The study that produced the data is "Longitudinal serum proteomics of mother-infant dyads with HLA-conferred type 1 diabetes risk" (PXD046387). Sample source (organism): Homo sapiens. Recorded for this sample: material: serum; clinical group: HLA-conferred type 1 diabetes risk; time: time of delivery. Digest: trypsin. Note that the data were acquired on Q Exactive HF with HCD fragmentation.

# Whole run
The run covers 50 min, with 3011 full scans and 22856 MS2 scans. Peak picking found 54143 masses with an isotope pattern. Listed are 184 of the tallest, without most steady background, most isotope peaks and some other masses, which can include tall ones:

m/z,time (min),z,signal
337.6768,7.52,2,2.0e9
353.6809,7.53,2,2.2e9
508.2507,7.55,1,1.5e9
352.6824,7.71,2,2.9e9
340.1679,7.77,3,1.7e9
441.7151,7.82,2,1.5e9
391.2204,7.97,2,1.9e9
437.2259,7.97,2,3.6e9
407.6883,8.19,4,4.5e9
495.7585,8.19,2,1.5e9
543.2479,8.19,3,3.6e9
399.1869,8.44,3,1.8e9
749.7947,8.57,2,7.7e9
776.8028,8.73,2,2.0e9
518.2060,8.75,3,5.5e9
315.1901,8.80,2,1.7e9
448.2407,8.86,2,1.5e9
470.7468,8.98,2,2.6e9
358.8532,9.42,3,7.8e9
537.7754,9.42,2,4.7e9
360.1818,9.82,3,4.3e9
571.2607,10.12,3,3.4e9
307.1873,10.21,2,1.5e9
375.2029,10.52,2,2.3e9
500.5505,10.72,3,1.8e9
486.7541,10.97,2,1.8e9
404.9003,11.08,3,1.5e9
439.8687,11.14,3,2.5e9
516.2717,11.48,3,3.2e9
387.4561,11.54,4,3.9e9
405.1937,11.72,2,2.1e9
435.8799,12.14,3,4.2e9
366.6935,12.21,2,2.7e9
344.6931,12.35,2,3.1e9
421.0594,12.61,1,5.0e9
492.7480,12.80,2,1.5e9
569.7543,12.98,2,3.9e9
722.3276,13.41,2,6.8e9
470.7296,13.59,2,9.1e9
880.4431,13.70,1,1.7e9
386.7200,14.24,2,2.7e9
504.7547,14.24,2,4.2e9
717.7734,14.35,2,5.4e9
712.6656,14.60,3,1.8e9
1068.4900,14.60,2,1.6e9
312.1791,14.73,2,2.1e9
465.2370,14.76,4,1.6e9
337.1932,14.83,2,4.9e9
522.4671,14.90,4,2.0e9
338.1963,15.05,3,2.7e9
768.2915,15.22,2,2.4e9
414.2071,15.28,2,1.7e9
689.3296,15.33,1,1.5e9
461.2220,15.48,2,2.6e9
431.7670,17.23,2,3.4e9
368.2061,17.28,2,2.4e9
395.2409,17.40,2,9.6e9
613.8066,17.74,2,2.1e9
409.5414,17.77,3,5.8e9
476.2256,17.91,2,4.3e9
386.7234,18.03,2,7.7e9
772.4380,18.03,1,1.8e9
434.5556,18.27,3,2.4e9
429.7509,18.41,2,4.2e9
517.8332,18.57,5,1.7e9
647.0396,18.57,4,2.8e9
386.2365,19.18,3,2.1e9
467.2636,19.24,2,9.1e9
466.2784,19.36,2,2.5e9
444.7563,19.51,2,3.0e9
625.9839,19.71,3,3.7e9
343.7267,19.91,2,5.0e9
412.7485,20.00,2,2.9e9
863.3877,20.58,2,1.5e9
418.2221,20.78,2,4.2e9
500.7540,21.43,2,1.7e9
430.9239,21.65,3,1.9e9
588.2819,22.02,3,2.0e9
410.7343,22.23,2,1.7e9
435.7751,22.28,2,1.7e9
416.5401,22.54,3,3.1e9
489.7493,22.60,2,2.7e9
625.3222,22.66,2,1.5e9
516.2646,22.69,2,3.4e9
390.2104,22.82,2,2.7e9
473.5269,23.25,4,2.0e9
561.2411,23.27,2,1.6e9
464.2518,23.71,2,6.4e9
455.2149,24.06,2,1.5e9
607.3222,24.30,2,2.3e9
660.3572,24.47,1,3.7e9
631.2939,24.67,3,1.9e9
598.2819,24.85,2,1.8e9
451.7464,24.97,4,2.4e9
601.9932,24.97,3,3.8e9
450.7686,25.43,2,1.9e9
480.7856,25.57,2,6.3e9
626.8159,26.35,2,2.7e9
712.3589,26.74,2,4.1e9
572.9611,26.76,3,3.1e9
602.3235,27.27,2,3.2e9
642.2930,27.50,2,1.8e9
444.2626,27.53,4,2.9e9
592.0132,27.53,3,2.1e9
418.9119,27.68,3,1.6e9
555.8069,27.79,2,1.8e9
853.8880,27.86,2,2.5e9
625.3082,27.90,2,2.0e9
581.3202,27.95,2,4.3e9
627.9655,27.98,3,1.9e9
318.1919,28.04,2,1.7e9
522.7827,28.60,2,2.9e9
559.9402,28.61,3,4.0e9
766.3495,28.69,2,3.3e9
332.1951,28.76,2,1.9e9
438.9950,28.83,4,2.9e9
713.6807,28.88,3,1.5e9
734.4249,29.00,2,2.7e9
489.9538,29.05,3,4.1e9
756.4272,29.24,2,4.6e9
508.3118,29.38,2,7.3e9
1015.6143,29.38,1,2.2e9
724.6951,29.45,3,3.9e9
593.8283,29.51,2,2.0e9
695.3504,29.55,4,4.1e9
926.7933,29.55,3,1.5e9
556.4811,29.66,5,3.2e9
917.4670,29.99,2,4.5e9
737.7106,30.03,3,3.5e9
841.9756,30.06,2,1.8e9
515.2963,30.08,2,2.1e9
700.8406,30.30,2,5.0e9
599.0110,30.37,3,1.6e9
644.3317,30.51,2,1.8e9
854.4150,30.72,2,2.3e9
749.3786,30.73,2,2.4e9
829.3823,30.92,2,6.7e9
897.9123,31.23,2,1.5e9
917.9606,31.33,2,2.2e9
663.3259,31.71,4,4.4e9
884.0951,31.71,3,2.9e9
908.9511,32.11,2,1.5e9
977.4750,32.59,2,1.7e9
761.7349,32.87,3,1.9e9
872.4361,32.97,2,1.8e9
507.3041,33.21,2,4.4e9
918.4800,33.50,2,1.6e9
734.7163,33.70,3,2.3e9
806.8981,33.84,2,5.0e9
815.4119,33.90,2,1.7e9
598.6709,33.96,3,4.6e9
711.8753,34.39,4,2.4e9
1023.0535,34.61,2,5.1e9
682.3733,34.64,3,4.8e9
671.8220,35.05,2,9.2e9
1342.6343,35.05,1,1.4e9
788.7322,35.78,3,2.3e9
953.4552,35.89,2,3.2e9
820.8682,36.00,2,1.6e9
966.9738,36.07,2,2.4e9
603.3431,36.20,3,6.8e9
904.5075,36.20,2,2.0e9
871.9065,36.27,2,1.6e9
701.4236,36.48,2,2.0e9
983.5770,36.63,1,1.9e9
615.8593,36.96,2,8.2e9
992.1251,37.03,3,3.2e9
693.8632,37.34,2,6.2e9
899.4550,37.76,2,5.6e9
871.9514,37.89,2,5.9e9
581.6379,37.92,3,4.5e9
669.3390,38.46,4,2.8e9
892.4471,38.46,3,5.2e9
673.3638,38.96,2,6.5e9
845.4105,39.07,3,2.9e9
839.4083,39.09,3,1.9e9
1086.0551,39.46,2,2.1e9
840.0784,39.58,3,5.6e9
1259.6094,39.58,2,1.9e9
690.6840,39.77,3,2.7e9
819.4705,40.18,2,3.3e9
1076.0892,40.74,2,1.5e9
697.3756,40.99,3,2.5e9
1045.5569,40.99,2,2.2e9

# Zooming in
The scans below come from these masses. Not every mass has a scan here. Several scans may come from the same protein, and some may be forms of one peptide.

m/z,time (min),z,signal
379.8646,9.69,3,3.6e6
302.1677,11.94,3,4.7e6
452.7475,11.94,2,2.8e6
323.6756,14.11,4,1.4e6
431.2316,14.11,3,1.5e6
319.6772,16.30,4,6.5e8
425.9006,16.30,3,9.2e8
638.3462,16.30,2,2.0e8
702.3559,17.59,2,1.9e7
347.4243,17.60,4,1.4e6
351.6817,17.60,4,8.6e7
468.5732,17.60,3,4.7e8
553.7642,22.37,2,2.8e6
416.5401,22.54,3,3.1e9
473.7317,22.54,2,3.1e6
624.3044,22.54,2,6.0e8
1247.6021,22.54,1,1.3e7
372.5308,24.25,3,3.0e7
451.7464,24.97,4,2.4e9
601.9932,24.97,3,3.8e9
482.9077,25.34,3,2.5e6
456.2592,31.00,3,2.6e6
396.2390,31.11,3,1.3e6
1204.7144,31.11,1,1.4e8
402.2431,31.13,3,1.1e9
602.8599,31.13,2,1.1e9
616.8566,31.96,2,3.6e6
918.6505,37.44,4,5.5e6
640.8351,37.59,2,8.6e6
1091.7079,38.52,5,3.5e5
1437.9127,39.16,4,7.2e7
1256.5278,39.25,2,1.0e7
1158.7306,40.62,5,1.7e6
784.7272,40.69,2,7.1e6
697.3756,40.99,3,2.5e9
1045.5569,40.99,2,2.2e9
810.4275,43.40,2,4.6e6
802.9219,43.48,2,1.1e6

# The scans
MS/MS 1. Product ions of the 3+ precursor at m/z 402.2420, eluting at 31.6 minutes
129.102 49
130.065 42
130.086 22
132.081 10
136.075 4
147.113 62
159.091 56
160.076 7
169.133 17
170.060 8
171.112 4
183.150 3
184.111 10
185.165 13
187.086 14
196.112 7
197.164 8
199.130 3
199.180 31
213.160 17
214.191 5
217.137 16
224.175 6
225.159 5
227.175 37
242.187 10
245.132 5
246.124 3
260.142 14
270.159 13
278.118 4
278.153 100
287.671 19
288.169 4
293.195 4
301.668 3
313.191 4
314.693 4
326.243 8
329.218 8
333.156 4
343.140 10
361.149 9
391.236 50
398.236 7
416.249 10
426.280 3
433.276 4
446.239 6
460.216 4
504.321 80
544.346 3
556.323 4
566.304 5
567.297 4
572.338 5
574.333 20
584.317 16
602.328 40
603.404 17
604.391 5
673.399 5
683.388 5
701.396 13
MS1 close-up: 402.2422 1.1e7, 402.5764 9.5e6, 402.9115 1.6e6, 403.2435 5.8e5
Ions assigned: y1-18 (129.10), y1-17 (130.09), y1 (147.11), immonium W (159.09), internal VL-28 (185.17), internal LL-28 (199.18), internal VL (213.16), a2 (214.19), internal LM-28 (217.14), b2-18 (224.18), b2-17 (225.16), internal LL (227.18), b2 (242.19), internal LM (245.13), y2-18 (260.14), y2 (278.15), b5^2 (301.67), internal VLL (326.24), b3 (329.22), internal SSW-18 (343.14), internal SSW (361.15), y3 (391.24), b4-18 (398.24), b4 (416.25), internal SSWV (460.22), y4 (504.32), a5 (574.33), b5-18 (584.32), b5 (602.33), a6 (673.40), b6-18 (683.39), b6 (701.40)
Possible peptides:
1) KLSSWVLLMK [99%]
From: Alpha-1-antitrypsin (SERPINA1, P01009)

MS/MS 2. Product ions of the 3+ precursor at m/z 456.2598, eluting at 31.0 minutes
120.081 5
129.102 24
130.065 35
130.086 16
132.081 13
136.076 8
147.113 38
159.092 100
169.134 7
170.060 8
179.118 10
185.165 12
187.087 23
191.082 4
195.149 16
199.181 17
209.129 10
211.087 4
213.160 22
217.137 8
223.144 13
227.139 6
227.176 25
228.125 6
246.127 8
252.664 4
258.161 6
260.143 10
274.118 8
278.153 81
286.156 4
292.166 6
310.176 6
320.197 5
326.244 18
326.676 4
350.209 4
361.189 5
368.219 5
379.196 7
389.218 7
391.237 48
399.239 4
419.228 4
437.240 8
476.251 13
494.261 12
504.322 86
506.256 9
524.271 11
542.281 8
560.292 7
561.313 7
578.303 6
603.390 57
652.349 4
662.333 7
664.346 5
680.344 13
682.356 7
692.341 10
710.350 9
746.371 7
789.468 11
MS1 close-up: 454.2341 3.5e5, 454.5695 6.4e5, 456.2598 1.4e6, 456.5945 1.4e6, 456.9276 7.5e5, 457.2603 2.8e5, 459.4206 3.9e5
Compared with scan 1, the neutral mass is about 162.05 Da heavier. The peaks in common include that scan's y1, y2, y3 and y4. Moved by the same mass: that scan's b4 to 578.30.
Ions assigned: y1-18 (129.10), y1-17 (130.09), y1 (147.11), immonium W (159.09), internal VL-28 (185.17), internal LL-28 (199.18), internal VL (213.16), internal LL (227.18), y4^2 (252.66), internal WV-28 (258.16), y2-18 (260.14), internal SW (274.12), y2 (278.15), internal WV (286.16), internal VLL (326.24), y3 (391.24), internal WVL (399.24), y4 (504.32), b4-18 (560.29), b4 (578.30), y5 (603.39), b5-18 (746.37), y6 (789.47)
Possible peptides:
1) K[Hex]LSSWVLLMK [90%]
From: Alpha-1-antitrypsin (SERPINA1, P01009)

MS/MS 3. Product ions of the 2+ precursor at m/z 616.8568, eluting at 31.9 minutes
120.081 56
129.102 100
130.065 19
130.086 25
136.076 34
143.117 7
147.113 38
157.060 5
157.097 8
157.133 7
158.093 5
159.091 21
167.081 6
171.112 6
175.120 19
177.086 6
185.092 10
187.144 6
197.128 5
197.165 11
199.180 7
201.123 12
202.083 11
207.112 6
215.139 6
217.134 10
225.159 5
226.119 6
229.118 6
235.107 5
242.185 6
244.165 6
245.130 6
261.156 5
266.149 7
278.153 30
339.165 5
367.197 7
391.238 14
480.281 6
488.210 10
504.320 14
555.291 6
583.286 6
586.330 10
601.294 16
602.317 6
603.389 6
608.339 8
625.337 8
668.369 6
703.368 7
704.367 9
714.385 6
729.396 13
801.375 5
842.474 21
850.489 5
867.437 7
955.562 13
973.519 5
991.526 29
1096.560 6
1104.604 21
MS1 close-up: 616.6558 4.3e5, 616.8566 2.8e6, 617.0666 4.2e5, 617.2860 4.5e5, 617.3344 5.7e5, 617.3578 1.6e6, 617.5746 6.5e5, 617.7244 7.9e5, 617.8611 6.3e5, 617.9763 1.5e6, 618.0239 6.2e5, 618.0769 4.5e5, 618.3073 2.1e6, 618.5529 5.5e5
Ions assigned: y1-18 (129.10), y1-17 (130.09), y1 (147.11), immonium W (159.09), b2-17 (225.16), b2 (242.19), y2 (278.15), y3 (391.24), internal S[Formyl]SWV (488.21), y4 (504.32), y5 (603.39), p-17^2 (608.34), b6 (729.40), b7 (842.47), b8 (955.56), y8-18 (973.52), y8 (991.53), y9 (1104.60)
Possible peptides:
1) KLS[Formyl]SWVLLMK [45%]
2) KLSS[Formyl]WVLLMK [45%]
Too few site-determining ions to place the modification firmly.
From: Alpha-1-antitrypsin (SERPINA1, P01009)

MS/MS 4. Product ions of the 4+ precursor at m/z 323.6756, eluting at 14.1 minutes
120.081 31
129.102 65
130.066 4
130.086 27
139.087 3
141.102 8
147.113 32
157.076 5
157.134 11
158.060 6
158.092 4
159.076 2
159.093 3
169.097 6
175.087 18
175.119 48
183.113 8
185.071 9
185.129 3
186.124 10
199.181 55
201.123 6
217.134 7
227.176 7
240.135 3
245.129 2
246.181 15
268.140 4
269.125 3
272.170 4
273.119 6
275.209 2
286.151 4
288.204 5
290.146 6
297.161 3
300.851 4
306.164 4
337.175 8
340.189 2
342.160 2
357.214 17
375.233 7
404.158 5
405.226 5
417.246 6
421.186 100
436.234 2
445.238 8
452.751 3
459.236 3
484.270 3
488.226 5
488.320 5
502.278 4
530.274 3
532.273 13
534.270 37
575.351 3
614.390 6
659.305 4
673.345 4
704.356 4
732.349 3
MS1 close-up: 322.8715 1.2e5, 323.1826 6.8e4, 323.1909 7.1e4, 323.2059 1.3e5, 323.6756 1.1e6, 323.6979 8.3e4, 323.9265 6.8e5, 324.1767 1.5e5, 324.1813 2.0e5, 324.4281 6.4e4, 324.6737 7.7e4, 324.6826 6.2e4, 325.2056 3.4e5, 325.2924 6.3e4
Ions assigned: immonium F (120.08), y1-18 (129.10), y1-17 (130.09), y1 (147.11), immonium W (159.09), b2-17 (169.10), b2 (186.12), y2 (246.18), b5^2 (337.18), y3-18 (357.21), y7^2 (452.75), b7^2 (459.24), internal W[Oxidation]ER (488.23), internal ERPF (530.27), b5 (673.35)
Possible peptides:
1) GKW[Oxidation]ERPFEVK [90%]
From: Alpha-1-antitrypsin (SERPINA1, P01009)

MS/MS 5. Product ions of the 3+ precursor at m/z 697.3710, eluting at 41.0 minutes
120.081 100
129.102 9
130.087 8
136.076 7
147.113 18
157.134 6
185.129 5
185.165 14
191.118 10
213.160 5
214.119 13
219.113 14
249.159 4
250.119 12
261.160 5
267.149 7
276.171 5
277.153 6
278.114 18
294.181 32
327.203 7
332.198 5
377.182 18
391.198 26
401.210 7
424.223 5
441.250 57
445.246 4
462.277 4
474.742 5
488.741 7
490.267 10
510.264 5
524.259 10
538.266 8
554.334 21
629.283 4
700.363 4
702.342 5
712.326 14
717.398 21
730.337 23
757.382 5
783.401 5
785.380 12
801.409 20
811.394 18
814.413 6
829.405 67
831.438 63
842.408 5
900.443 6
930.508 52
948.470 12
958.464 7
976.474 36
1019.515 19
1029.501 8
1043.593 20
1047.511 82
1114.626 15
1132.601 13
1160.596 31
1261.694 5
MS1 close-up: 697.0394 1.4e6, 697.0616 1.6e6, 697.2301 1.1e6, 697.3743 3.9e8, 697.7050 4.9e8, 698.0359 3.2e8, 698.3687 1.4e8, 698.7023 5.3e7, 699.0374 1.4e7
Ions assigned: immonium F (120.08), y1-18 (129.10), y1-17 (130.09), immonium Y (136.08), y1 (147.11), internal AL-28 (157.13), internal AL (185.13), internal LV-28 (185.17), internal FA-28 (191.12), internal LV (213.16), internal VN (214.12), internal FA (219.11), internal NY-28 (250.12), internal IF (261.16), y2-18 (276.17), y2-17 (277.15), internal NY (278.11), y2 (294.18), internal LVN (327.20), internal FAL (332.20), internal VNY (377.18), internal NYI (391.20), y3-17 (424.22), y3 (441.25), b8^2 (488.74), internal LVNY (490.27), b9^2 (524.26), internal NYIF (538.27), y4 (554.33), b5 (629.28), a6 (702.34), b6-18 (712.33), y5 (717.40), b6 (730.34), a7 (801.41), b7-18 (811.39), y6-17 (814.41), b7 (829.41), y6 (831.44), y7 (930.51), b8-18 (958.46), b8 (976.47), a9 (1019.52), b9-18 (1029.50), y8 (1043.59), b9 (1047.51), y9 (1114.63), a10 (1132.60), b10 (1160.60), y10 (1261.69)
Possible peptides:
1) ELDRDTVFALVNYIFFK [99%]
From: Alpha-1-antitrypsin (SERPINA1, P01009)

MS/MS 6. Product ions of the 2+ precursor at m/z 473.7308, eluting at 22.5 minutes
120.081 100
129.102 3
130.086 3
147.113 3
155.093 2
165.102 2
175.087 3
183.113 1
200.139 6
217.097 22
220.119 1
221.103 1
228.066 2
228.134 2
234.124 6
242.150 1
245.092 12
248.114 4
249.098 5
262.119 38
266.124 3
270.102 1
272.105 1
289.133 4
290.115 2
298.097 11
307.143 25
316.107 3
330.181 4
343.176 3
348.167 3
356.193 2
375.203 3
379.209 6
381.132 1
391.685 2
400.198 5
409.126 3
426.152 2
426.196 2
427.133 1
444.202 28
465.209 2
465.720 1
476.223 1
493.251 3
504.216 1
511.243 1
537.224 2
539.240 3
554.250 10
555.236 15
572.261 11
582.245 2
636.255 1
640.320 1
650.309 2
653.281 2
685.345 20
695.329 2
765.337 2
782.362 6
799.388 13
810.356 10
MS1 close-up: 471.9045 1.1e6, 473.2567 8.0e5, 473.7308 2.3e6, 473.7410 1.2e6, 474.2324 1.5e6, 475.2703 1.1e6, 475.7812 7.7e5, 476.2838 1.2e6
Ions assigned: immonium F (120.08), y1-18 (129.10), y1-17 (130.09), y1 (147.11), internal NI-28 (200.14), internal NI (228.13), a2 (234.12), internal IQ (242.15), b2-17 (245.09), b2 (262.12), internal QH (266.12), internal HC[Carbamidomethyl]-28 (270.10), y2-18 (289.13), y2-17 (290.12), internal HC[Carbamidomethyl] (298.10), y2 (307.14), y5^2 (343.18), internal NIQ (356.19), b3 (375.20), internal IQH (379.21), y6-17^2 (391.69), y6^2 (400.20), internal QHC[Carbamidomethyl] (426.15), y3 (444.20), internal NIQH (493.25), internal IQHC[Carbamidomethyl] (539.24), y4-18 (554.25), y4-17 (555.24), y4 (572.26), b5 (640.32), y5 (685.35), y6-17 (782.36), y6 (799.39)
Possible peptides:
1) FNIQHC[Carbamidomethyl]K [99%]
From: Alpha-1-antitrypsin (SERPINA1, P01009)

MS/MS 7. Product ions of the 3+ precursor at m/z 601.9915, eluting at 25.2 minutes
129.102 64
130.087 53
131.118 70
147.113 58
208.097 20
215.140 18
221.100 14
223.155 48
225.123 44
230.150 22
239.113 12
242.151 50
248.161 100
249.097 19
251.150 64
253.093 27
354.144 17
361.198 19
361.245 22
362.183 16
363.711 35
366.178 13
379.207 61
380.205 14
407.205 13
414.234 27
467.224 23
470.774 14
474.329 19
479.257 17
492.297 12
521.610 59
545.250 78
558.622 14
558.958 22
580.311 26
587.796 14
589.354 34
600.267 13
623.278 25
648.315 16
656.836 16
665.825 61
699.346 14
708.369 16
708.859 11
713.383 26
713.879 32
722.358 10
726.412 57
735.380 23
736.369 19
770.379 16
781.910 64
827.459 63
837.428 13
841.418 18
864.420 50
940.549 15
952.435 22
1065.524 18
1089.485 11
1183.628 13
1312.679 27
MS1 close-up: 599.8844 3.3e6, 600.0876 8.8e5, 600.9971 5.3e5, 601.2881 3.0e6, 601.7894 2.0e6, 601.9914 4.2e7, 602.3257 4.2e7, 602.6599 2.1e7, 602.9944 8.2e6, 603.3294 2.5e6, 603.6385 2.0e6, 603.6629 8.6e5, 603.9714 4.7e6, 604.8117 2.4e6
Ions assigned: y1-18 (129.10), y1-17 (130.09), y1 (147.11), internal LT (215.14), internal HL-28 (223.16), b2-17 (225.12), y2-18 (230.15), internal TH (239.11), b2 (242.15), y2 (248.16), internal HL (251.15), internal HD (253.09), b3-18 (361.20), y3 (361.25), b3-17 (362.18), y6^2 (363.71), internal HDI (366.18), b3 (379.21), y7^2 (414.23), internal LTHD (467.22), y8^2 (470.77), y4 (474.33), internal HDII (479.26), b4 (492.30), y13^3 (521.61), y5 (589.35), y11^2 (656.84), b11^2 (665.83), y12^2 (713.38), y12^2 13C (713.88), b12^2 (722.36), y6 (726.41), b6 (735.38), y13^2 (781.91), y7 (827.46), y14-17^2 (837.43), b7 (864.42), y8 (940.55), y10 (1183.63), y11 (1312.68)
Possible peptides:
1) LQHLENELTHDIITK [99%]
From: Alpha-1-antitrypsin (SERPINA1, P01009)

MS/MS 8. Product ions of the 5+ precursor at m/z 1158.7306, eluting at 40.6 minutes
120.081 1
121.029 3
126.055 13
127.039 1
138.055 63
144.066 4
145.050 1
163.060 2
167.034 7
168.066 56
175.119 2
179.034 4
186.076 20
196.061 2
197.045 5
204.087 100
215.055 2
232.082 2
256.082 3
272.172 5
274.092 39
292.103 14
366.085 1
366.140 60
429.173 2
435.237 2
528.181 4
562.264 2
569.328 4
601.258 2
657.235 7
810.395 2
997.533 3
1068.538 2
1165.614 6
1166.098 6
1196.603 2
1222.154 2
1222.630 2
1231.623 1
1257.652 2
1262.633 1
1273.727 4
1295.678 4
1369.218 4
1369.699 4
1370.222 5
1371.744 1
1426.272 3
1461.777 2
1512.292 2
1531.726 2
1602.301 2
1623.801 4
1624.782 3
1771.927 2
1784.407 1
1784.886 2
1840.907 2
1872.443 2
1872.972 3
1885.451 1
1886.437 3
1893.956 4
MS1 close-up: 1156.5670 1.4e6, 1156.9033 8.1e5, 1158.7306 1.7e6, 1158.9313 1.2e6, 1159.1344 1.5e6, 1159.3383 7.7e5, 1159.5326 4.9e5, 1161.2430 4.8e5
Ions assigned: -
Possible peptides: unidentified

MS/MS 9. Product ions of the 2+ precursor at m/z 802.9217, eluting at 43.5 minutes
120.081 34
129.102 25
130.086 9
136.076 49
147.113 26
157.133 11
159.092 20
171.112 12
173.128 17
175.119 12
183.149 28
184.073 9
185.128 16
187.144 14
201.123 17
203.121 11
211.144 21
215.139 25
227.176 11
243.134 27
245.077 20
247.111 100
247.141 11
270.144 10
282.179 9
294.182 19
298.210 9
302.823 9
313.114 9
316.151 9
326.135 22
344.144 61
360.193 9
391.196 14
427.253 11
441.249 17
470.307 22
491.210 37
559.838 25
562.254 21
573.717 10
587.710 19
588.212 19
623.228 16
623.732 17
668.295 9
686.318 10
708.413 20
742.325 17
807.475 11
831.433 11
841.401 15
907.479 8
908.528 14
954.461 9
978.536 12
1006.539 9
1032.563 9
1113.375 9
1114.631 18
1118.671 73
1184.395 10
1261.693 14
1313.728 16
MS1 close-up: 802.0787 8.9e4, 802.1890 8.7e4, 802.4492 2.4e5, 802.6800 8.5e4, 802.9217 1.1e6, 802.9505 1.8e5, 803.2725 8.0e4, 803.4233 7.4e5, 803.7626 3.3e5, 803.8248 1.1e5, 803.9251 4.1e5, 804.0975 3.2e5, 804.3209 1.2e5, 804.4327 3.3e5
Relative to scan 5, the neutral mass is about 485.26 Da lighter. The peaks in common include scan 5's y1, y2, y3, y6, y9 and y10. Shifted by that mass: scan 5's b6 to 245.08 (b2 here), b7 to 344.14 (b3 here), b8 to 491.21 (b4 here), b9 to 562.25 (b5 here).
Ions assigned: immonium F (120.08), y1-18 (129.10), y1-17 (130.09), immonium Y (136.08), y1 (147.11), b2 (245.08), y2 (294.18), a3 (316.15), b3-18 (326.14), b3 (344.14), internal NYI (391.20), y3 (441.25), b4 (491.21), b5 (562.25), y6 (831.43), y9 (1114.63), y10 (1261.69)
Possible peptides:
1) [Formyl]-DTVFALVNYIFFK [85%]
From: Alpha-1-antitrypsin (SERPINA1, P01009)

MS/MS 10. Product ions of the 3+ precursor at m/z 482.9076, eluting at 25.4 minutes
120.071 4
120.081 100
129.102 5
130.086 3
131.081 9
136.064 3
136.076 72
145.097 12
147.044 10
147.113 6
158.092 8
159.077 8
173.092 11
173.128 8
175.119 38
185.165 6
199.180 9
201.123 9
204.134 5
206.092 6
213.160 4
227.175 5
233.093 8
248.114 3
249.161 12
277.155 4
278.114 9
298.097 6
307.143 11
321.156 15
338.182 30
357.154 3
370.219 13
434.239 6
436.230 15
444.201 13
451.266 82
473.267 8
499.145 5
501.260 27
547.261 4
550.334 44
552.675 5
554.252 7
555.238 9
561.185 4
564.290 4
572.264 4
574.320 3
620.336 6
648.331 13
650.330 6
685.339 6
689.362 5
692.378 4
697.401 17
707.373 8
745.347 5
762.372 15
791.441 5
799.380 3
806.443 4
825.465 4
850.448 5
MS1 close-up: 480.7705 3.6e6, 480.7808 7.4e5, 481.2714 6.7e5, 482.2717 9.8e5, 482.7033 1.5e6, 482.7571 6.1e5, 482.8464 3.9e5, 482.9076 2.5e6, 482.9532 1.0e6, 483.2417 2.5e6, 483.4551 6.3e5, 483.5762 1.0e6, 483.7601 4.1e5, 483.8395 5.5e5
Compared with scan 6, the neutral mass is about 500.25 Da heavier. The peaks in common include that scan's y1, y2, y3, y4, y5 and y6. Moved by the same mass: that scan's b2 to 762.37 (b6 here).
Ions assigned: immonium F (120.08), y1-18 (129.10), y1-17 (130.09), y1 (147.11), y2 (307.14), b3 (370.22), y3 (444.20), a4 (473.27), b4 (501.26), y4-18 (554.25), y4-17 (555.24), y4 (572.26), a5 (620.34), b5 (648.33), y5 (685.34), b6-17 (745.35), b6 (762.37), y6 (799.38)
Possible peptides:
1) [Carbamyl]-RLGMFNIQHC[Carbamidomethyl]K [80%]
From: Alpha-1-antitrypsin (SERPINA1, P01009), if the peptide is right

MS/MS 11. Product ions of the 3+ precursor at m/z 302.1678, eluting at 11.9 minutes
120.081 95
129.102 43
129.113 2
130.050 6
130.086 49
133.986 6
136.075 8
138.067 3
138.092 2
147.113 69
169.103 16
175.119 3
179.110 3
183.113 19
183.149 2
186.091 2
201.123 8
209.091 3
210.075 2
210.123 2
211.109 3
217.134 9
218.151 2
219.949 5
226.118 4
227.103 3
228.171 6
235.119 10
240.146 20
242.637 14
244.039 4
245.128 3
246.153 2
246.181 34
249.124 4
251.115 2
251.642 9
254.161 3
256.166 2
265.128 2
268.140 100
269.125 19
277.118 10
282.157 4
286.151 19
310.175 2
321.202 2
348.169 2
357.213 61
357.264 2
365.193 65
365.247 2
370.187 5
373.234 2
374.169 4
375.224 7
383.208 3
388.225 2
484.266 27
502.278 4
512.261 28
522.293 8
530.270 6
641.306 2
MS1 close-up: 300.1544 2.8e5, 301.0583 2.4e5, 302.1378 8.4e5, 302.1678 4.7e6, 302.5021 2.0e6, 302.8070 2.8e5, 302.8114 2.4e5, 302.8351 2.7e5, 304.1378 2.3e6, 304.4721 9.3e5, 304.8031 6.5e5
Relative to scan 4, this peptide measures about 387.19 Da lighter. Recurring here: that scan's y1 and y2. Moved by the same mass: scan 4's b5 to 286.15 (b2 here).
Ions assigned: immonium F (120.08), y1-18 (129.10), immonium R (129.11), y1-17 (130.09), y1 (147.11), y3-18^2 (179.11), internal PF-28 (217.13), y2-18 (228.17), internal PF (245.13), y2 (246.18), internal FE-28 (249.12), internal RP (254.16), b2-18 (268.14), b2-17 (269.13), internal FE (277.12), b2 (286.15), y5^2 (310.18), y3-18 (357.21), b3-18 (365.19), internal PFE (374.17), y3 (375.22), b3 (383.21), y6^2 (388.23), a4 (502.28), b4-18 (512.26), y4 (522.29), b4 (530.27), b5-18 (641.31)
Possible peptides:
1) ERPFEVK [99%]
From: Alpha-1-antitrypsin (SERPINA1, P01009)

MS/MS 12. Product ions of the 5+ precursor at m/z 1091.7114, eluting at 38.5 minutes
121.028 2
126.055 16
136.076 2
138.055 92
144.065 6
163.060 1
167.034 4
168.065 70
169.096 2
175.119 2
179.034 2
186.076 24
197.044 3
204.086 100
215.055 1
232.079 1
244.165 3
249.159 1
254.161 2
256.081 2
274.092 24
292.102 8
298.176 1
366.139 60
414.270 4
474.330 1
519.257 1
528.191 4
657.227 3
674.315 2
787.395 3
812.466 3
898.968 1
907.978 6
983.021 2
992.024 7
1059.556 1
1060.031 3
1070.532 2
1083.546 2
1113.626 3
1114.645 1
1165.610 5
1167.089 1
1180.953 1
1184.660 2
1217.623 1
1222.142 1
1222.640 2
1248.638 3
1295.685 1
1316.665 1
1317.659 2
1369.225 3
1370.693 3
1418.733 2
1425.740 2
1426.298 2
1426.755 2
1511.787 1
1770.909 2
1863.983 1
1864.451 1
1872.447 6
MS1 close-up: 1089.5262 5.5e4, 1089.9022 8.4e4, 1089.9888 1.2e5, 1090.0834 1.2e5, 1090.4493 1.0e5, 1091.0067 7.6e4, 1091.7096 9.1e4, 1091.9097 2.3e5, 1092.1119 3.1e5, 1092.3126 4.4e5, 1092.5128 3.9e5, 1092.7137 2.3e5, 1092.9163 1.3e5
Ions assigned: immonium Y (136.08), ox HexNAc fragment (138.06), ox HexNAc fragment (144.07), ox HexNAc-2H2O (168.07), ox HexNAc-H2O (186.08), ox HexNAc (204.09), a2 (249.16), ox NeuAc-H2O (274.09), ox NeuAc (292.10), ox HexHexNAc (366.14), y4 (474.33), b5 (519.26), ox Hex2HexNAc (528.19), ox HexHexNAcNeuAc (657.23), b7-17 (674.32), b8-17 (787.40), y18^2 (1059.56), y20^2 (1165.61), Y0^3 (1180.95), y21^2 (1222.14), y21^2 13C (1222.64), Y1^3 (1248.64), y22^2 (1295.69), y23^2 (1369.23), y12 (1425.74), y12 13C (1426.76), y26^2 (1511.79), Y0^2 (1770.91), Y1^2 (1872.45)
Possible peptides:
1) YLGN[Glycan:HexNAc4Hex5NeuAc1]ATAIFFLPDEGKLQHLENELTHDIITK [90%]
From: Alpha-1-antitrypsin (SERPINA1, P01009)

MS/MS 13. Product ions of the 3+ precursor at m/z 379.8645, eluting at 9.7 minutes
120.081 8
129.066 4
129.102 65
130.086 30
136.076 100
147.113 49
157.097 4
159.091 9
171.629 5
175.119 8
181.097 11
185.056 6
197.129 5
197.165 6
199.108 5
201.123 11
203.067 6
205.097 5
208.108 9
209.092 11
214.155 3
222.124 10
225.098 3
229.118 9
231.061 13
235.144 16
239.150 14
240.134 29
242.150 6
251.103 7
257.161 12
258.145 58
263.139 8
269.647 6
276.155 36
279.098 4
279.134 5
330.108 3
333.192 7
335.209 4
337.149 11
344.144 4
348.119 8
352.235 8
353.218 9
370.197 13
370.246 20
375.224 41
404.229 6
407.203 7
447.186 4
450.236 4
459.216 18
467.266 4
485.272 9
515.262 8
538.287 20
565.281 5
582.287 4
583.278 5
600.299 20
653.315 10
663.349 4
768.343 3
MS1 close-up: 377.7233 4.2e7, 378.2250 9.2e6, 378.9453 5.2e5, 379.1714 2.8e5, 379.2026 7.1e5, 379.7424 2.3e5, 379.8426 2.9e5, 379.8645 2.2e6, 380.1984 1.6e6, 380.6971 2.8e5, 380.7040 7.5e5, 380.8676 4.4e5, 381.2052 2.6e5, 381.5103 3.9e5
Ions assigned: b2-18^2 (120.08), y1-18 (129.10), y1-17 (130.09), immonium Y (136.08), y1 (147.11), internal IN[Deamidated]-28 (201.12), internal N[Deamidated]D-28 (203.07), internal QI-28 (214.16), internal IN[Deamidated] (229.12), internal N[Deamidated]D (231.06), internal YV-28 (235.14), b2-18 (239.15), b2-17 (240.13), internal QI (242.15), internal DY-28 (251.10), b2 (257.16), y2-18 (258.15), internal YV (263.14), y4^2 (269.65), y2 (276.16), internal DY (279.10), internal IN[Deamidated]D (344.14), b3-18 (352.24), b3-17 (353.22), b3 (370.25), y3 (375.22), b4-18 (467.27), b4 (485.27), y4 (538.29), b5-18 (582.29), b5-17 (583.28), b5 (600.30), y5 (653.32), y6 (768.34)
Possible peptides:
1) KQIN[Deamidated]DYVEK [99%]
From: Alpha-1-antitrypsin (SERPINA1, P01009)

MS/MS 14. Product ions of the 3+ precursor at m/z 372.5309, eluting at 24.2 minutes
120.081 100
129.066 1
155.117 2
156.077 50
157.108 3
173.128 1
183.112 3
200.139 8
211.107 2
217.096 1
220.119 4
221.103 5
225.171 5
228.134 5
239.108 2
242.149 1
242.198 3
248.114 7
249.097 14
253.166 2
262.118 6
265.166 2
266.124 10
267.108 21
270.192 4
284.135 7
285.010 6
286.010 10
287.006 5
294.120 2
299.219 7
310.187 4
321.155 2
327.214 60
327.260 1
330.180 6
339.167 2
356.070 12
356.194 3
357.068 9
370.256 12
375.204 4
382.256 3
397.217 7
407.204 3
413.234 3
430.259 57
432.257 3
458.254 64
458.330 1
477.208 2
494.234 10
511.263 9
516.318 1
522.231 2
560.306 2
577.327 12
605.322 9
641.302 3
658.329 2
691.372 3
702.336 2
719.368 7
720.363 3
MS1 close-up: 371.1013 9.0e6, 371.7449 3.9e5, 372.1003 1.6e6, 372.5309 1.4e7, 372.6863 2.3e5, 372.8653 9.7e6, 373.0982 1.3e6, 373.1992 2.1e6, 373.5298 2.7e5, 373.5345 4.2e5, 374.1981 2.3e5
Ions assigned: immonium F (120.08), y1 (156.08), internal NI-28 (200.14), internal NI (228.13), internal IQ (242.15), a2 (242.20), b2-17 (253.17), internal FN (262.12), y2-18 (266.12), y2-17 (267.11), b2 (270.19), y2 (284.14), a3 (299.22), b3-17 (310.19), y5-17^2 (321.16), b3 (327.21), internal NIQ (356.19), internal FNI (375.20), y3 (397.22), a4 (430.26), b4 (458.25), y4-17 (494.23), y4 (511.26), a5 (577.33), b5 (605.32), y5-17 (641.30), y5 (658.33), a6 (691.37), b6-17 (702.34), b6 (719.37)
Possible peptides:
1) RLGMFNIQH [99%]
From: Alpha-1-antitrypsin (SERPINA1, P01009)

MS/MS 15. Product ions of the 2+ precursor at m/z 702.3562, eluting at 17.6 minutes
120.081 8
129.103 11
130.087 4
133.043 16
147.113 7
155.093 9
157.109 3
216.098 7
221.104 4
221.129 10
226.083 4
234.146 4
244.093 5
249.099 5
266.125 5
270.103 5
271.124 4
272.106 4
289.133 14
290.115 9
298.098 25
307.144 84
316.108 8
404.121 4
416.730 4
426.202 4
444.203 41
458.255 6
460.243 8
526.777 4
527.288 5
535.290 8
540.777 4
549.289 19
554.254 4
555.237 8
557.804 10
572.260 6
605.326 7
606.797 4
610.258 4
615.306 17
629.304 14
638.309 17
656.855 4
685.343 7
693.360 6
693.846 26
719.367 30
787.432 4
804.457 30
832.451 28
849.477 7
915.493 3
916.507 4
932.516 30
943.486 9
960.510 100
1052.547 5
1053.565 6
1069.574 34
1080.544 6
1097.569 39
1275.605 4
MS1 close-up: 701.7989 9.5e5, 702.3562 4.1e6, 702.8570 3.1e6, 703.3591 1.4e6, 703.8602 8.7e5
Against scan 14, this peptide measures about 288.13 Da heavier. Recurring here: that scan's b4, b5 and b6. Moved by the same mass: scan 14's y1 to 444.20 (y3 here), y2 to 572.26 (y4 here), y3 to 685.34 (y5 here).
Ions assigned: immonium F (120.08), y1-18 (129.10), y1-17 (130.09), immonium C(cam) (133.04), y1 (147.11), internal QH (266.13), internal HC[Carbamidomethyl]-28 (270.10), y2-18 (289.13), y2-17 (290.12), internal HC[Carbamidomethyl] (298.10), y2 (307.14), b7^2 (416.73), y3 (444.20), b4 (458.26), b9-17^2 (540.78), b9^2 (549.29), y4-18 (554.25), y4-17 (555.24), y4 (572.26), b5 (605.33), b10^2 (629.30), y5 (685.34), p-17^2 (693.85), b6 (719.37), a7 (804.46), b7 (832.45), a8 (932.52), b8-17 (943.49), b8 (960.51), a9 (1069.57), b9-17 (1080.54), b9 (1097.57)
Possible peptides:
1) RLGMFNIQHC[Carbamidomethyl]K [99%]
From: Alpha-1-antitrypsin (SERPINA1, P01009)

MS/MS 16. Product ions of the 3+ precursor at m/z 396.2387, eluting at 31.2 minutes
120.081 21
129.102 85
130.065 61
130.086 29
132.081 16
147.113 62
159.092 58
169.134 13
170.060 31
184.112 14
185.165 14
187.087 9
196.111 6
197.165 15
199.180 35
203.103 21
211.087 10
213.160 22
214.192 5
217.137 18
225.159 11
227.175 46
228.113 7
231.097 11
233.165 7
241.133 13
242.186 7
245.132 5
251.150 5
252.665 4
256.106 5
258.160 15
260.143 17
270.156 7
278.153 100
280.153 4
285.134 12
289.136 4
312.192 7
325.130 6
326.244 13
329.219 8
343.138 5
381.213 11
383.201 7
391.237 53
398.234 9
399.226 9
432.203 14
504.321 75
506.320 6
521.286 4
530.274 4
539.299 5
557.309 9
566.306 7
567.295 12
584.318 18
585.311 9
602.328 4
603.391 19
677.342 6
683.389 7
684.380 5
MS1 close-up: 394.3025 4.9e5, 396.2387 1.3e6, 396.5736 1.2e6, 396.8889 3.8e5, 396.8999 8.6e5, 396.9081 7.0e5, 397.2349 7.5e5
Against scan 1, the neutral mass is about 18.01 Da lighter. The peaks in common include scan 1's b2, b3, y1, y2, y3 and y4. Moved by the same mass: that scan's b5 to 584.32, b6 to 683.39.
Ions assigned: y1-18 (129.10), y1-17 (130.09), y1 (147.11), immonium W (159.09), internal VL-28 (185.17), internal LL-28 (199.18), internal VL (213.16), a2 (214.19), internal LM-28 (217.14), b2-17 (225.16), internal LL (227.18), internal S[Dehydrated]W-28 (228.11), b2 (242.19), internal LM (245.13), y4^2 (252.67), internal S[Dehydrated]W (256.11), y2-18 (260.14), y2 (278.15), b3-17 (312.19), internal SS[Dehydrated]W-18 (325.13), internal VLL (326.24), b3 (329.22), internal SS[Dehydrated]W (343.14), b4-17 (381.21), y3 (391.24), y4 (504.32), b5-18 (566.31), b5-17 (567.30), b5 (584.32), y5 (603.39), b6 (683.39)
Possible peptides:
1) KLSS[Dehydrated]WVLLMK [85%]
2) KLS[Dehydrated]SWVLLMK [5%]
Too few site-determining ions to place the modification firmly.
From: Alpha-1-antitrypsin (SERPINA1, P01009)

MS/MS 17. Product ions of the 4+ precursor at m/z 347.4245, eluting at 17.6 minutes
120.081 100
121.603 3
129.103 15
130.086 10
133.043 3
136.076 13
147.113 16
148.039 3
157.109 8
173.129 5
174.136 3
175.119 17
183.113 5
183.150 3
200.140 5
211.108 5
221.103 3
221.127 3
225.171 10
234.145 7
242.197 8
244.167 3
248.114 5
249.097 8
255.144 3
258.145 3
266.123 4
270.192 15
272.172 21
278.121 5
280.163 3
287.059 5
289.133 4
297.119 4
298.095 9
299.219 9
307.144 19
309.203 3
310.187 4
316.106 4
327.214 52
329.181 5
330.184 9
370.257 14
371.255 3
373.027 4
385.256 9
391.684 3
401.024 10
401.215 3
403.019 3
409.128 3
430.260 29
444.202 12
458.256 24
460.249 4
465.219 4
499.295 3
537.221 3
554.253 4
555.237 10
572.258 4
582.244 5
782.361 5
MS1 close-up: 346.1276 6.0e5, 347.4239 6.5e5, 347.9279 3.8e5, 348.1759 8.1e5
Relative to scan 15, this peptide measures about 17.03 Da lighter. Shared peaks include that scan's b4, y1, y2, y3 and y4.
Ions assigned: immonium F (120.08), y1-18 (129.10), y1-17 (130.09), immonium C(cam) (133.04), y1 (147.11), internal N[Ammonia-loss]I-28 (183.11), internal N[Ammonia-loss]I (211.11), a2 (242.20), internal QH (266.12), b2 (270.19), y4-17^2 (278.12), y2-18 (289.13), internal HC[Carbamidomethyl] (298.10), a3 (299.22), y2 (307.14), b3-18 (309.20), b3-17 (310.19), b3 (327.21), y6^2 (391.68), a4 (430.26), y3 (444.20), b4 (458.26), y7^2 (465.22), y4-18 (554.25), y4-17 (555.24), y4 (572.26), y6 (782.36)
Possible peptides:
1) RLGMFN[Ammonia-loss]IQHC[Carbamidomethyl]K [65%]
2) RLGMFNIQ[Ammonia-loss]HC[Carbamidomethyl]K [10%]
Too few site-determining ions to place the modification firmly.
From: Alpha-1-antitrypsin (SERPINA1, P01009), if the peptide is right

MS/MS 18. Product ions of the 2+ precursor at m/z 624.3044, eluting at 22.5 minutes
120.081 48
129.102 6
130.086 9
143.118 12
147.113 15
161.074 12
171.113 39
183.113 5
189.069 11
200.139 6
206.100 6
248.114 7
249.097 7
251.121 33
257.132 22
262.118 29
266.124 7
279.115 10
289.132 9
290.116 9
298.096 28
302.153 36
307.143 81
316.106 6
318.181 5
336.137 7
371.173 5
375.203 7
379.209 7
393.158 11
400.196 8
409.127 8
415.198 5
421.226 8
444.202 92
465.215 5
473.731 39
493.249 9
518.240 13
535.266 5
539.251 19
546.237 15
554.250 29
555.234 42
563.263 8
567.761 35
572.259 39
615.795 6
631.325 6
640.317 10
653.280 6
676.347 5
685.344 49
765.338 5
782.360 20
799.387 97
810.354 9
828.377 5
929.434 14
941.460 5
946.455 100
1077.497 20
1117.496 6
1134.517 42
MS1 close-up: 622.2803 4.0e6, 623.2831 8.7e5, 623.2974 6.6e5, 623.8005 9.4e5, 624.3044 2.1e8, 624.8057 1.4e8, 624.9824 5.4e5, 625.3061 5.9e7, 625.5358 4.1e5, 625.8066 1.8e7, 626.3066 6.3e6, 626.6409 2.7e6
Relative to scan 15, this peptide measures about 156.10 Da lighter. Recurring here: that scan's y1, y2, y3, y4 and y5. Shifted by that mass: that scan's b4 to 302.15 (b3 here), b6 to 563.26 (b5 here), b7 to 676.35 (b6 here), b9 to 941.46 (b8 here).
Ions assigned: immonium F (120.08), y1-18 (129.10), y1-17 (130.09), a2 (143.12), y1 (147.11), internal GM-28 (161.07), b2 (171.11), internal GM (189.07), internal MF-28 (251.12), internal FN (262.12), internal QH (266.12), internal MF (279.12), y2-18 (289.13), y2-17 (290.12), internal HC[Carbamidomethyl] (298.10), b3 (302.15), y2 (307.14), internal GMF (336.14), internal FNI (375.20), internal IQH (379.21), internal MFN (393.16), y6^2 (400.20), y3 (444.20), y7-17^2 (465.22), y7^2 (473.73), internal NIQH (493.25), a5 (535.27), y8^2 (539.25), b5-17 (546.24), y4-18 (554.25), y4-17 (555.23), b5 (563.26), y9^2 (567.76), y4 (572.26), p-17^2 (615.80), b6 (676.35), y5 (685.34), y6-17 (782.36), y6 (799.39), y7-17 (929.43), b8 (941.46), y7 (946.46), y8 (1077.50), y9-17 (1117.50), y9 (1134.52)
Possible peptides:
1) LGMFNIQHC[Carbamidomethyl]K [99%]
From: Alpha-1-antitrypsin (SERPINA1, P01009)

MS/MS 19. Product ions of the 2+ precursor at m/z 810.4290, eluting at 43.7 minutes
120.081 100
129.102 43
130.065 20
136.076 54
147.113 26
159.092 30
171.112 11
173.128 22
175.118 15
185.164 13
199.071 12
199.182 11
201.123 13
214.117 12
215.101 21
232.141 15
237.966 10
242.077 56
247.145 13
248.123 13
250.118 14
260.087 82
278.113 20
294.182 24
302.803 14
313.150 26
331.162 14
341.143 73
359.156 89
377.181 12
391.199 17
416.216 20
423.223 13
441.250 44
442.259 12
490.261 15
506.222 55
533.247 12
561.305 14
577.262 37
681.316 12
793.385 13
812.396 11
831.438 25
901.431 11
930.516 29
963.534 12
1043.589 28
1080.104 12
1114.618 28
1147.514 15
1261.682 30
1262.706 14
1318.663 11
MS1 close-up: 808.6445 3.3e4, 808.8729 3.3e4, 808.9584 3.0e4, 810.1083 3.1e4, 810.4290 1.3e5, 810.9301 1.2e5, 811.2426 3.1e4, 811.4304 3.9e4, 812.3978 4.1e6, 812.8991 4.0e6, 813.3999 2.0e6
Against scan 9, this peptide measures about 15.01 Da heavier. The peaks in common include scan 9's y1, y2, y3, y6, y9 and y10. Moved by the same mass: that scan's b2 to 260.09, b3 to 359.16, b4 to 506.22, b5 to 577.26.
Ions assigned: immonium F (120.08), y1-18 (129.10), immonium Y (136.08), y1 (147.11), internal TV-28 (173.13), internal TV (201.12), internal VN (214.12), b2-18 (242.08), internal VF (247.15), internal NY-28 (250.12), b2 (260.09), internal NY (278.11), y2 (294.18), a3 (331.16), b3-18 (341.14), b3 (359.16), internal VNY (377.18), internal NYI (391.20), y6^2 (416.22), y3 (441.25), b4 (506.22), b5 (577.26), y6 (831.44), y7 (930.52), y8 (1043.59), y9 (1114.62), y10 (1261.68)
Possible peptides:
1) [Carbamyl]-DTVFALVNYIFFK [90%]
From: Alpha-1-antitrypsin (SERPINA1, P01009)

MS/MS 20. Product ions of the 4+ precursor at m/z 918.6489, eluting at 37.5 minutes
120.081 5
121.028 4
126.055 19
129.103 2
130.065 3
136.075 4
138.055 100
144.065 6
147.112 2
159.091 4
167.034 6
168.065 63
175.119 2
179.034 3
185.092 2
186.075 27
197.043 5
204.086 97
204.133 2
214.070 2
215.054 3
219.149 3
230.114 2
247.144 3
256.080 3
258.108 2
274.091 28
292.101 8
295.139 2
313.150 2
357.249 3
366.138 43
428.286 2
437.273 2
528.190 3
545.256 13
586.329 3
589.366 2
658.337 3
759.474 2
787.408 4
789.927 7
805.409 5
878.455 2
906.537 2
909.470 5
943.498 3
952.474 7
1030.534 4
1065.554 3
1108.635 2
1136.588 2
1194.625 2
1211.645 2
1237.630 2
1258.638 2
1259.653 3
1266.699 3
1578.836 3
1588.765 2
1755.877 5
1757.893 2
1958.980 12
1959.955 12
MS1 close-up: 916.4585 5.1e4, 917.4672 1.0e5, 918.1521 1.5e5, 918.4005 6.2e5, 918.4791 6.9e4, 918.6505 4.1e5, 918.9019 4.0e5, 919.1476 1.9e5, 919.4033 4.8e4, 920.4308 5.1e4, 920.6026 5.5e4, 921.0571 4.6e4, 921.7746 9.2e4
Ions assigned: immonium F (120.08), y1-18 (129.10), immonium Y (136.08), ox HexNAc fragment (138.06), ox HexNAc fragment (144.07), y1 (147.11), ox HexNAc-2H2O (168.07), ox HexNAc-H2O (186.08), ox HexNAc (204.09), y2 (204.13), ox NeuAc-H2O (274.09), ox NeuAc (292.10), ox HexHexNAc (366.14), ox Hex2HexNAc (528.19), y5 (545.26), y6 (658.34), b8-17 (787.41), y7 (805.41), Y0^2 (878.46), y8 (952.47), y9 (1065.55), y10 (1136.59), b11-17 (1194.63), b11 (1211.65), y11 (1237.63), Y0 (1755.88), Y1 (1958.98)
Possible peptides:
1) YLGN[Glycan:HexNAc4Hex5NeuAc1]ATAIFFLPDEGK picked at isotope +2 [90%]
From: Alpha-1-antitrypsin (SERPINA1, P01009)

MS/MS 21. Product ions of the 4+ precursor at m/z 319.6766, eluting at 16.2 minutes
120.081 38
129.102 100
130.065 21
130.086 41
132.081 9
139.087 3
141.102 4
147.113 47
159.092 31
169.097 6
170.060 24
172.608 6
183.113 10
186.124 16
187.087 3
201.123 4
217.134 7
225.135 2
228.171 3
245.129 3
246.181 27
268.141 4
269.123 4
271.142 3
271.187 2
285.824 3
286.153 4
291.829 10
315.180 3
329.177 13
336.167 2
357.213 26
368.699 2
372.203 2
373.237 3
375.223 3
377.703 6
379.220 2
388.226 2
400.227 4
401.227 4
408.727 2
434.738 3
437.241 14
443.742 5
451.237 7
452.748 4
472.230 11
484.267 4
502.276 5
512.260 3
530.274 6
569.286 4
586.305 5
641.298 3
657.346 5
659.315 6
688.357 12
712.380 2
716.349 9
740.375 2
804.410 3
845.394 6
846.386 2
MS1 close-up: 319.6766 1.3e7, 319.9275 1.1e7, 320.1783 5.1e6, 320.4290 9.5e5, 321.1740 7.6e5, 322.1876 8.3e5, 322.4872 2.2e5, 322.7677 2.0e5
Relative to scan 4, the neutral mass is about 16.00 Da lighter. The peaks in common include scan 4's b2, y1, y2 and y7^2. Shifted by that mass, divided by the ion's charge: that scan's b5 to 657.35, b5^2 to 329.18, b7^2 to 451.24.
Ions assigned: immonium F (120.08), y1-18 (129.10), y1-17 (130.09), y1 (147.11), immonium W (159.09), b2-17 (169.10), b2 (186.12), internal PF-28 (217.13), y2-18 (228.17), internal PF (245.13), y2 (246.18), internal ER-18 (268.14), internal ER (286.15), internal KW (315.18), b5^2 (329.18), y3-18 (357.21), b6-18^2 (368.70), b3 (372.20), y3 (375.22), b6^2 (377.70), y6-18^2 (379.22), y6^2 (388.23), internal RPF (401.23), y7-18^2 (443.74), b7^2 (451.24), y7^2 (452.75), internal WER (472.23), internal ERPF (530.27), internal WERP (569.29), b5 (657.35)
Possible peptides:
1) GKWERPFEVK [99%]
From: Alpha-1-antitrypsin (SERPINA1, P01009)

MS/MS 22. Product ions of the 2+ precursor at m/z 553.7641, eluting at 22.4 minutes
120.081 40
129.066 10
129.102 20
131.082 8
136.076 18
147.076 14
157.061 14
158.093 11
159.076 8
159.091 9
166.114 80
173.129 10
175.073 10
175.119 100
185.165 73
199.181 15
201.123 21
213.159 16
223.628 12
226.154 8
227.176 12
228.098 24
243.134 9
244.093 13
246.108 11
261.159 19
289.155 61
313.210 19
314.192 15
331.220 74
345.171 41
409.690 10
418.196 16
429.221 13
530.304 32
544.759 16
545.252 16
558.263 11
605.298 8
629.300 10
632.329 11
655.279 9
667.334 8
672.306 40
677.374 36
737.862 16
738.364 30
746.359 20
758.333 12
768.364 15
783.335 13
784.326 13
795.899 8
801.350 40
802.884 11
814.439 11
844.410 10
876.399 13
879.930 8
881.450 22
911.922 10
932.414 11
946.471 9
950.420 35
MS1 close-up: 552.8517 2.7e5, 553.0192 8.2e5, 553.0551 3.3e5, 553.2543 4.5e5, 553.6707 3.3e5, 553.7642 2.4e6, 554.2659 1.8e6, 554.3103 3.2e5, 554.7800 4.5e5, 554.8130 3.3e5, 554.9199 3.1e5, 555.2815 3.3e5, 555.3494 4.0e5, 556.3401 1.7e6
Ions assigned: immonium F (120.08), y1-17 (158.09), y1 (175.12), a2 (261.16), b2 (289.16), y2-18 (313.21), y2-17 (314.19), y2 (331.22), y5^2 (345.17), y6^2 (409.69), b3 (418.20), y3-17 (429.22), p-18^2 (544.76), p-17^2 (545.25), y4-17 (558.26), y5-17 (672.31), y6-17 (801.35), b7 (932.41)
Possible peptides:
1) [Formyl]-FLENEDRR [80%]
From: Alpha-1-antitrypsin (SERPINA1, P01009), if the peptide is right

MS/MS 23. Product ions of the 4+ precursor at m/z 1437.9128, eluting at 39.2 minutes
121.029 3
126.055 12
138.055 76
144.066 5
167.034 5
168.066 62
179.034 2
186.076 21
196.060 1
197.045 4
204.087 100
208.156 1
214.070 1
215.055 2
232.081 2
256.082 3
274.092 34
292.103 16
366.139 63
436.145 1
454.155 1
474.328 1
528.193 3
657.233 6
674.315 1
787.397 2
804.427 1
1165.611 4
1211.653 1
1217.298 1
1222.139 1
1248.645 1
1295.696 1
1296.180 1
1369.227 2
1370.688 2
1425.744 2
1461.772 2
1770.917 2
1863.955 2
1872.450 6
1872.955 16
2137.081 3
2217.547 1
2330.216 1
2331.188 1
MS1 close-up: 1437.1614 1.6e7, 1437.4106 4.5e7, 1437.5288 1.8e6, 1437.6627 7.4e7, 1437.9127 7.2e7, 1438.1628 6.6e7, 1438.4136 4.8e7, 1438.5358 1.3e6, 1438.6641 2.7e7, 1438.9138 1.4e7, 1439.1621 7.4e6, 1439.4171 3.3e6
Ions assigned: ox HexNAc fragment (138.06), ox HexNAc fragment (144.07), ox HexNAc-2H2O (168.07), ox HexNAc-H2O (186.08), ox HexNAc (204.09), ox NeuAc-H2O (274.09), ox NeuAc (292.10), ox HexHexNAc (366.14), y4 (474.33), ox Hex2HexNAc (528.19), ox HexHexNAcNeuAc (657.23), b7-17 (674.32), b8-17 (787.40), b8 (804.43), y20^2 (1165.61), b11 (1211.65), y21^2 (1222.14), Y1^3 (1248.65), y22^2 (1295.70), y23^2 (1369.23), y12 (1425.74), Y0^2 (1770.92), Y1^2 (1872.45), Y1^2 13C (1872.96), y20 (2330.22)
Possible peptides:
1) YLGNATAIFFLPDEGKLQHLENELTHDIITK plus an N-glycan near 2206 Da; its composition is open, taking the precursor as the M+2 isotope peak [90%]
From: Alpha-1-antitrypsin (SERPINA1, P01009)

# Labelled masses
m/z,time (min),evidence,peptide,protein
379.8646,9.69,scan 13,KQIN[Deamidated]DYVEK,SERPINA1
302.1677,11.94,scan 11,ERPFEVK,SERPINA1
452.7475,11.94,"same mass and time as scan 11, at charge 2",ERPFEVK,SERPINA1
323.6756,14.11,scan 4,GKW[Oxidation]ERPFEVK,SERPINA1
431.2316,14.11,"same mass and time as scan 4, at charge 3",GKW[Oxidation]ERPFEVK,SERPINA1
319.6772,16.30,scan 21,GKWERPFEVK,SERPINA1
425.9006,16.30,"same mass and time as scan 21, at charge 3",GKWERPFEVK,SERPINA1
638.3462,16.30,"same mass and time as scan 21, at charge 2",GKWERPFEVK,SERPINA1
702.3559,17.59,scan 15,RLGMFNIQHC[Carbamidomethyl]K,SERPINA1
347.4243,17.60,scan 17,RLGMFN[Ammonia-loss]IQHC[Carbamidomethyl]K (uncertain),"SERPINA1, if the peptide is right"
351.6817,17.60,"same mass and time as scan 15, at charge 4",RLGMFNIQHC[Carbamidomethyl]K,SERPINA1
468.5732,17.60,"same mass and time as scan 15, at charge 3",RLGMFNIQHC[Carbamidomethyl]K,SERPINA1
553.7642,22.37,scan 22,[Formyl]-FLENEDRR (uncertain),"SERPINA1, if the peptide is right"
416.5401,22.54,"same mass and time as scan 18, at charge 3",LGMFNIQHC[Carbamidomethyl]K,SERPINA1
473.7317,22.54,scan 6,FNIQHC[Carbamidomethyl]K,SERPINA1
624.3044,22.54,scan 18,LGMFNIQHC[Carbamidomethyl]K,SERPINA1
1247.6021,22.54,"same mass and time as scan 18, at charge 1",LGMFNIQHC[Carbamidomethyl]K,SERPINA1
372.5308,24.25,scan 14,RLGMFNIQH,SERPINA1
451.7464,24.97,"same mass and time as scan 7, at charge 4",LQHLENELTHDIITK,SERPINA1
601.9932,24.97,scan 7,LQHLENELTHDIITK,SERPINA1
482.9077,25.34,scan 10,[Carbamyl]-RLGMFNIQHC[Carbamidomethyl]K (uncertain),"SERPINA1, if the peptide is right"
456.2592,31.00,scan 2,K[Hex]LSSWVLLMK,SERPINA1
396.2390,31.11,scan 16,KLSS[Dehydrated]WVLLMK (site uncertain),SERPINA1
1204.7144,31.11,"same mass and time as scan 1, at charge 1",KLSSWVLLMK,SERPINA1
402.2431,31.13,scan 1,KLSSWVLLMK,SERPINA1
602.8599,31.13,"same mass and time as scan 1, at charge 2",KLSSWVLLMK,SERPINA1
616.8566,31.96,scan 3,KLS[Formyl]SWVLLMK (site uncertain),SERPINA1
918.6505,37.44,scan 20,YLGN[Glycan:HexNAc4Hex5NeuAc1]ATAIFFLPDEGK picked at isotope +2,SERPINA1
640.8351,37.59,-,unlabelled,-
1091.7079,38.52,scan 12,YLGN[Glycan:HexNAc4Hex5NeuAc1]ATAIFFLPDEGKLQHLENELTHDIITK,SERPINA1
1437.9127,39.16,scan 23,"YLGNATAIFFLPDEGKLQHLENELTHDIITK carrying about 2206 Da of N-glycan of unsettled composition, taking the precursor as the M+2 isotope peak",SERPINA1
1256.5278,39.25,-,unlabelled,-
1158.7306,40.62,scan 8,unlabelled,-
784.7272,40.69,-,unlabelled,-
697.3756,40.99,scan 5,ELDRDTVFALVNYIFFK,SERPINA1
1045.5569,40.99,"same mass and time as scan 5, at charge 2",ELDRDTVFALVNYIFFK,SERPINA1
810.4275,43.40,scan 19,[Carbamyl]-DTVFALVNYIFFK,SERPINA1
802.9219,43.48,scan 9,[Formyl]-DTVFALVNYIFFK,SERPINA1

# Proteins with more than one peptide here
- Scans 1, 2, 3, 4, 5, 6, 7, 9, 11, 12, 13, 14, 15, 16, 18, 19, 20, 21 and 23: 13 peptides of Alpha-1-antitrypsin (SERPINA1, P01009). These scans cover residues 179-187, 199-225 and 247-298 of its 418 residues. Scans 10, 17 and 22 may belong here too.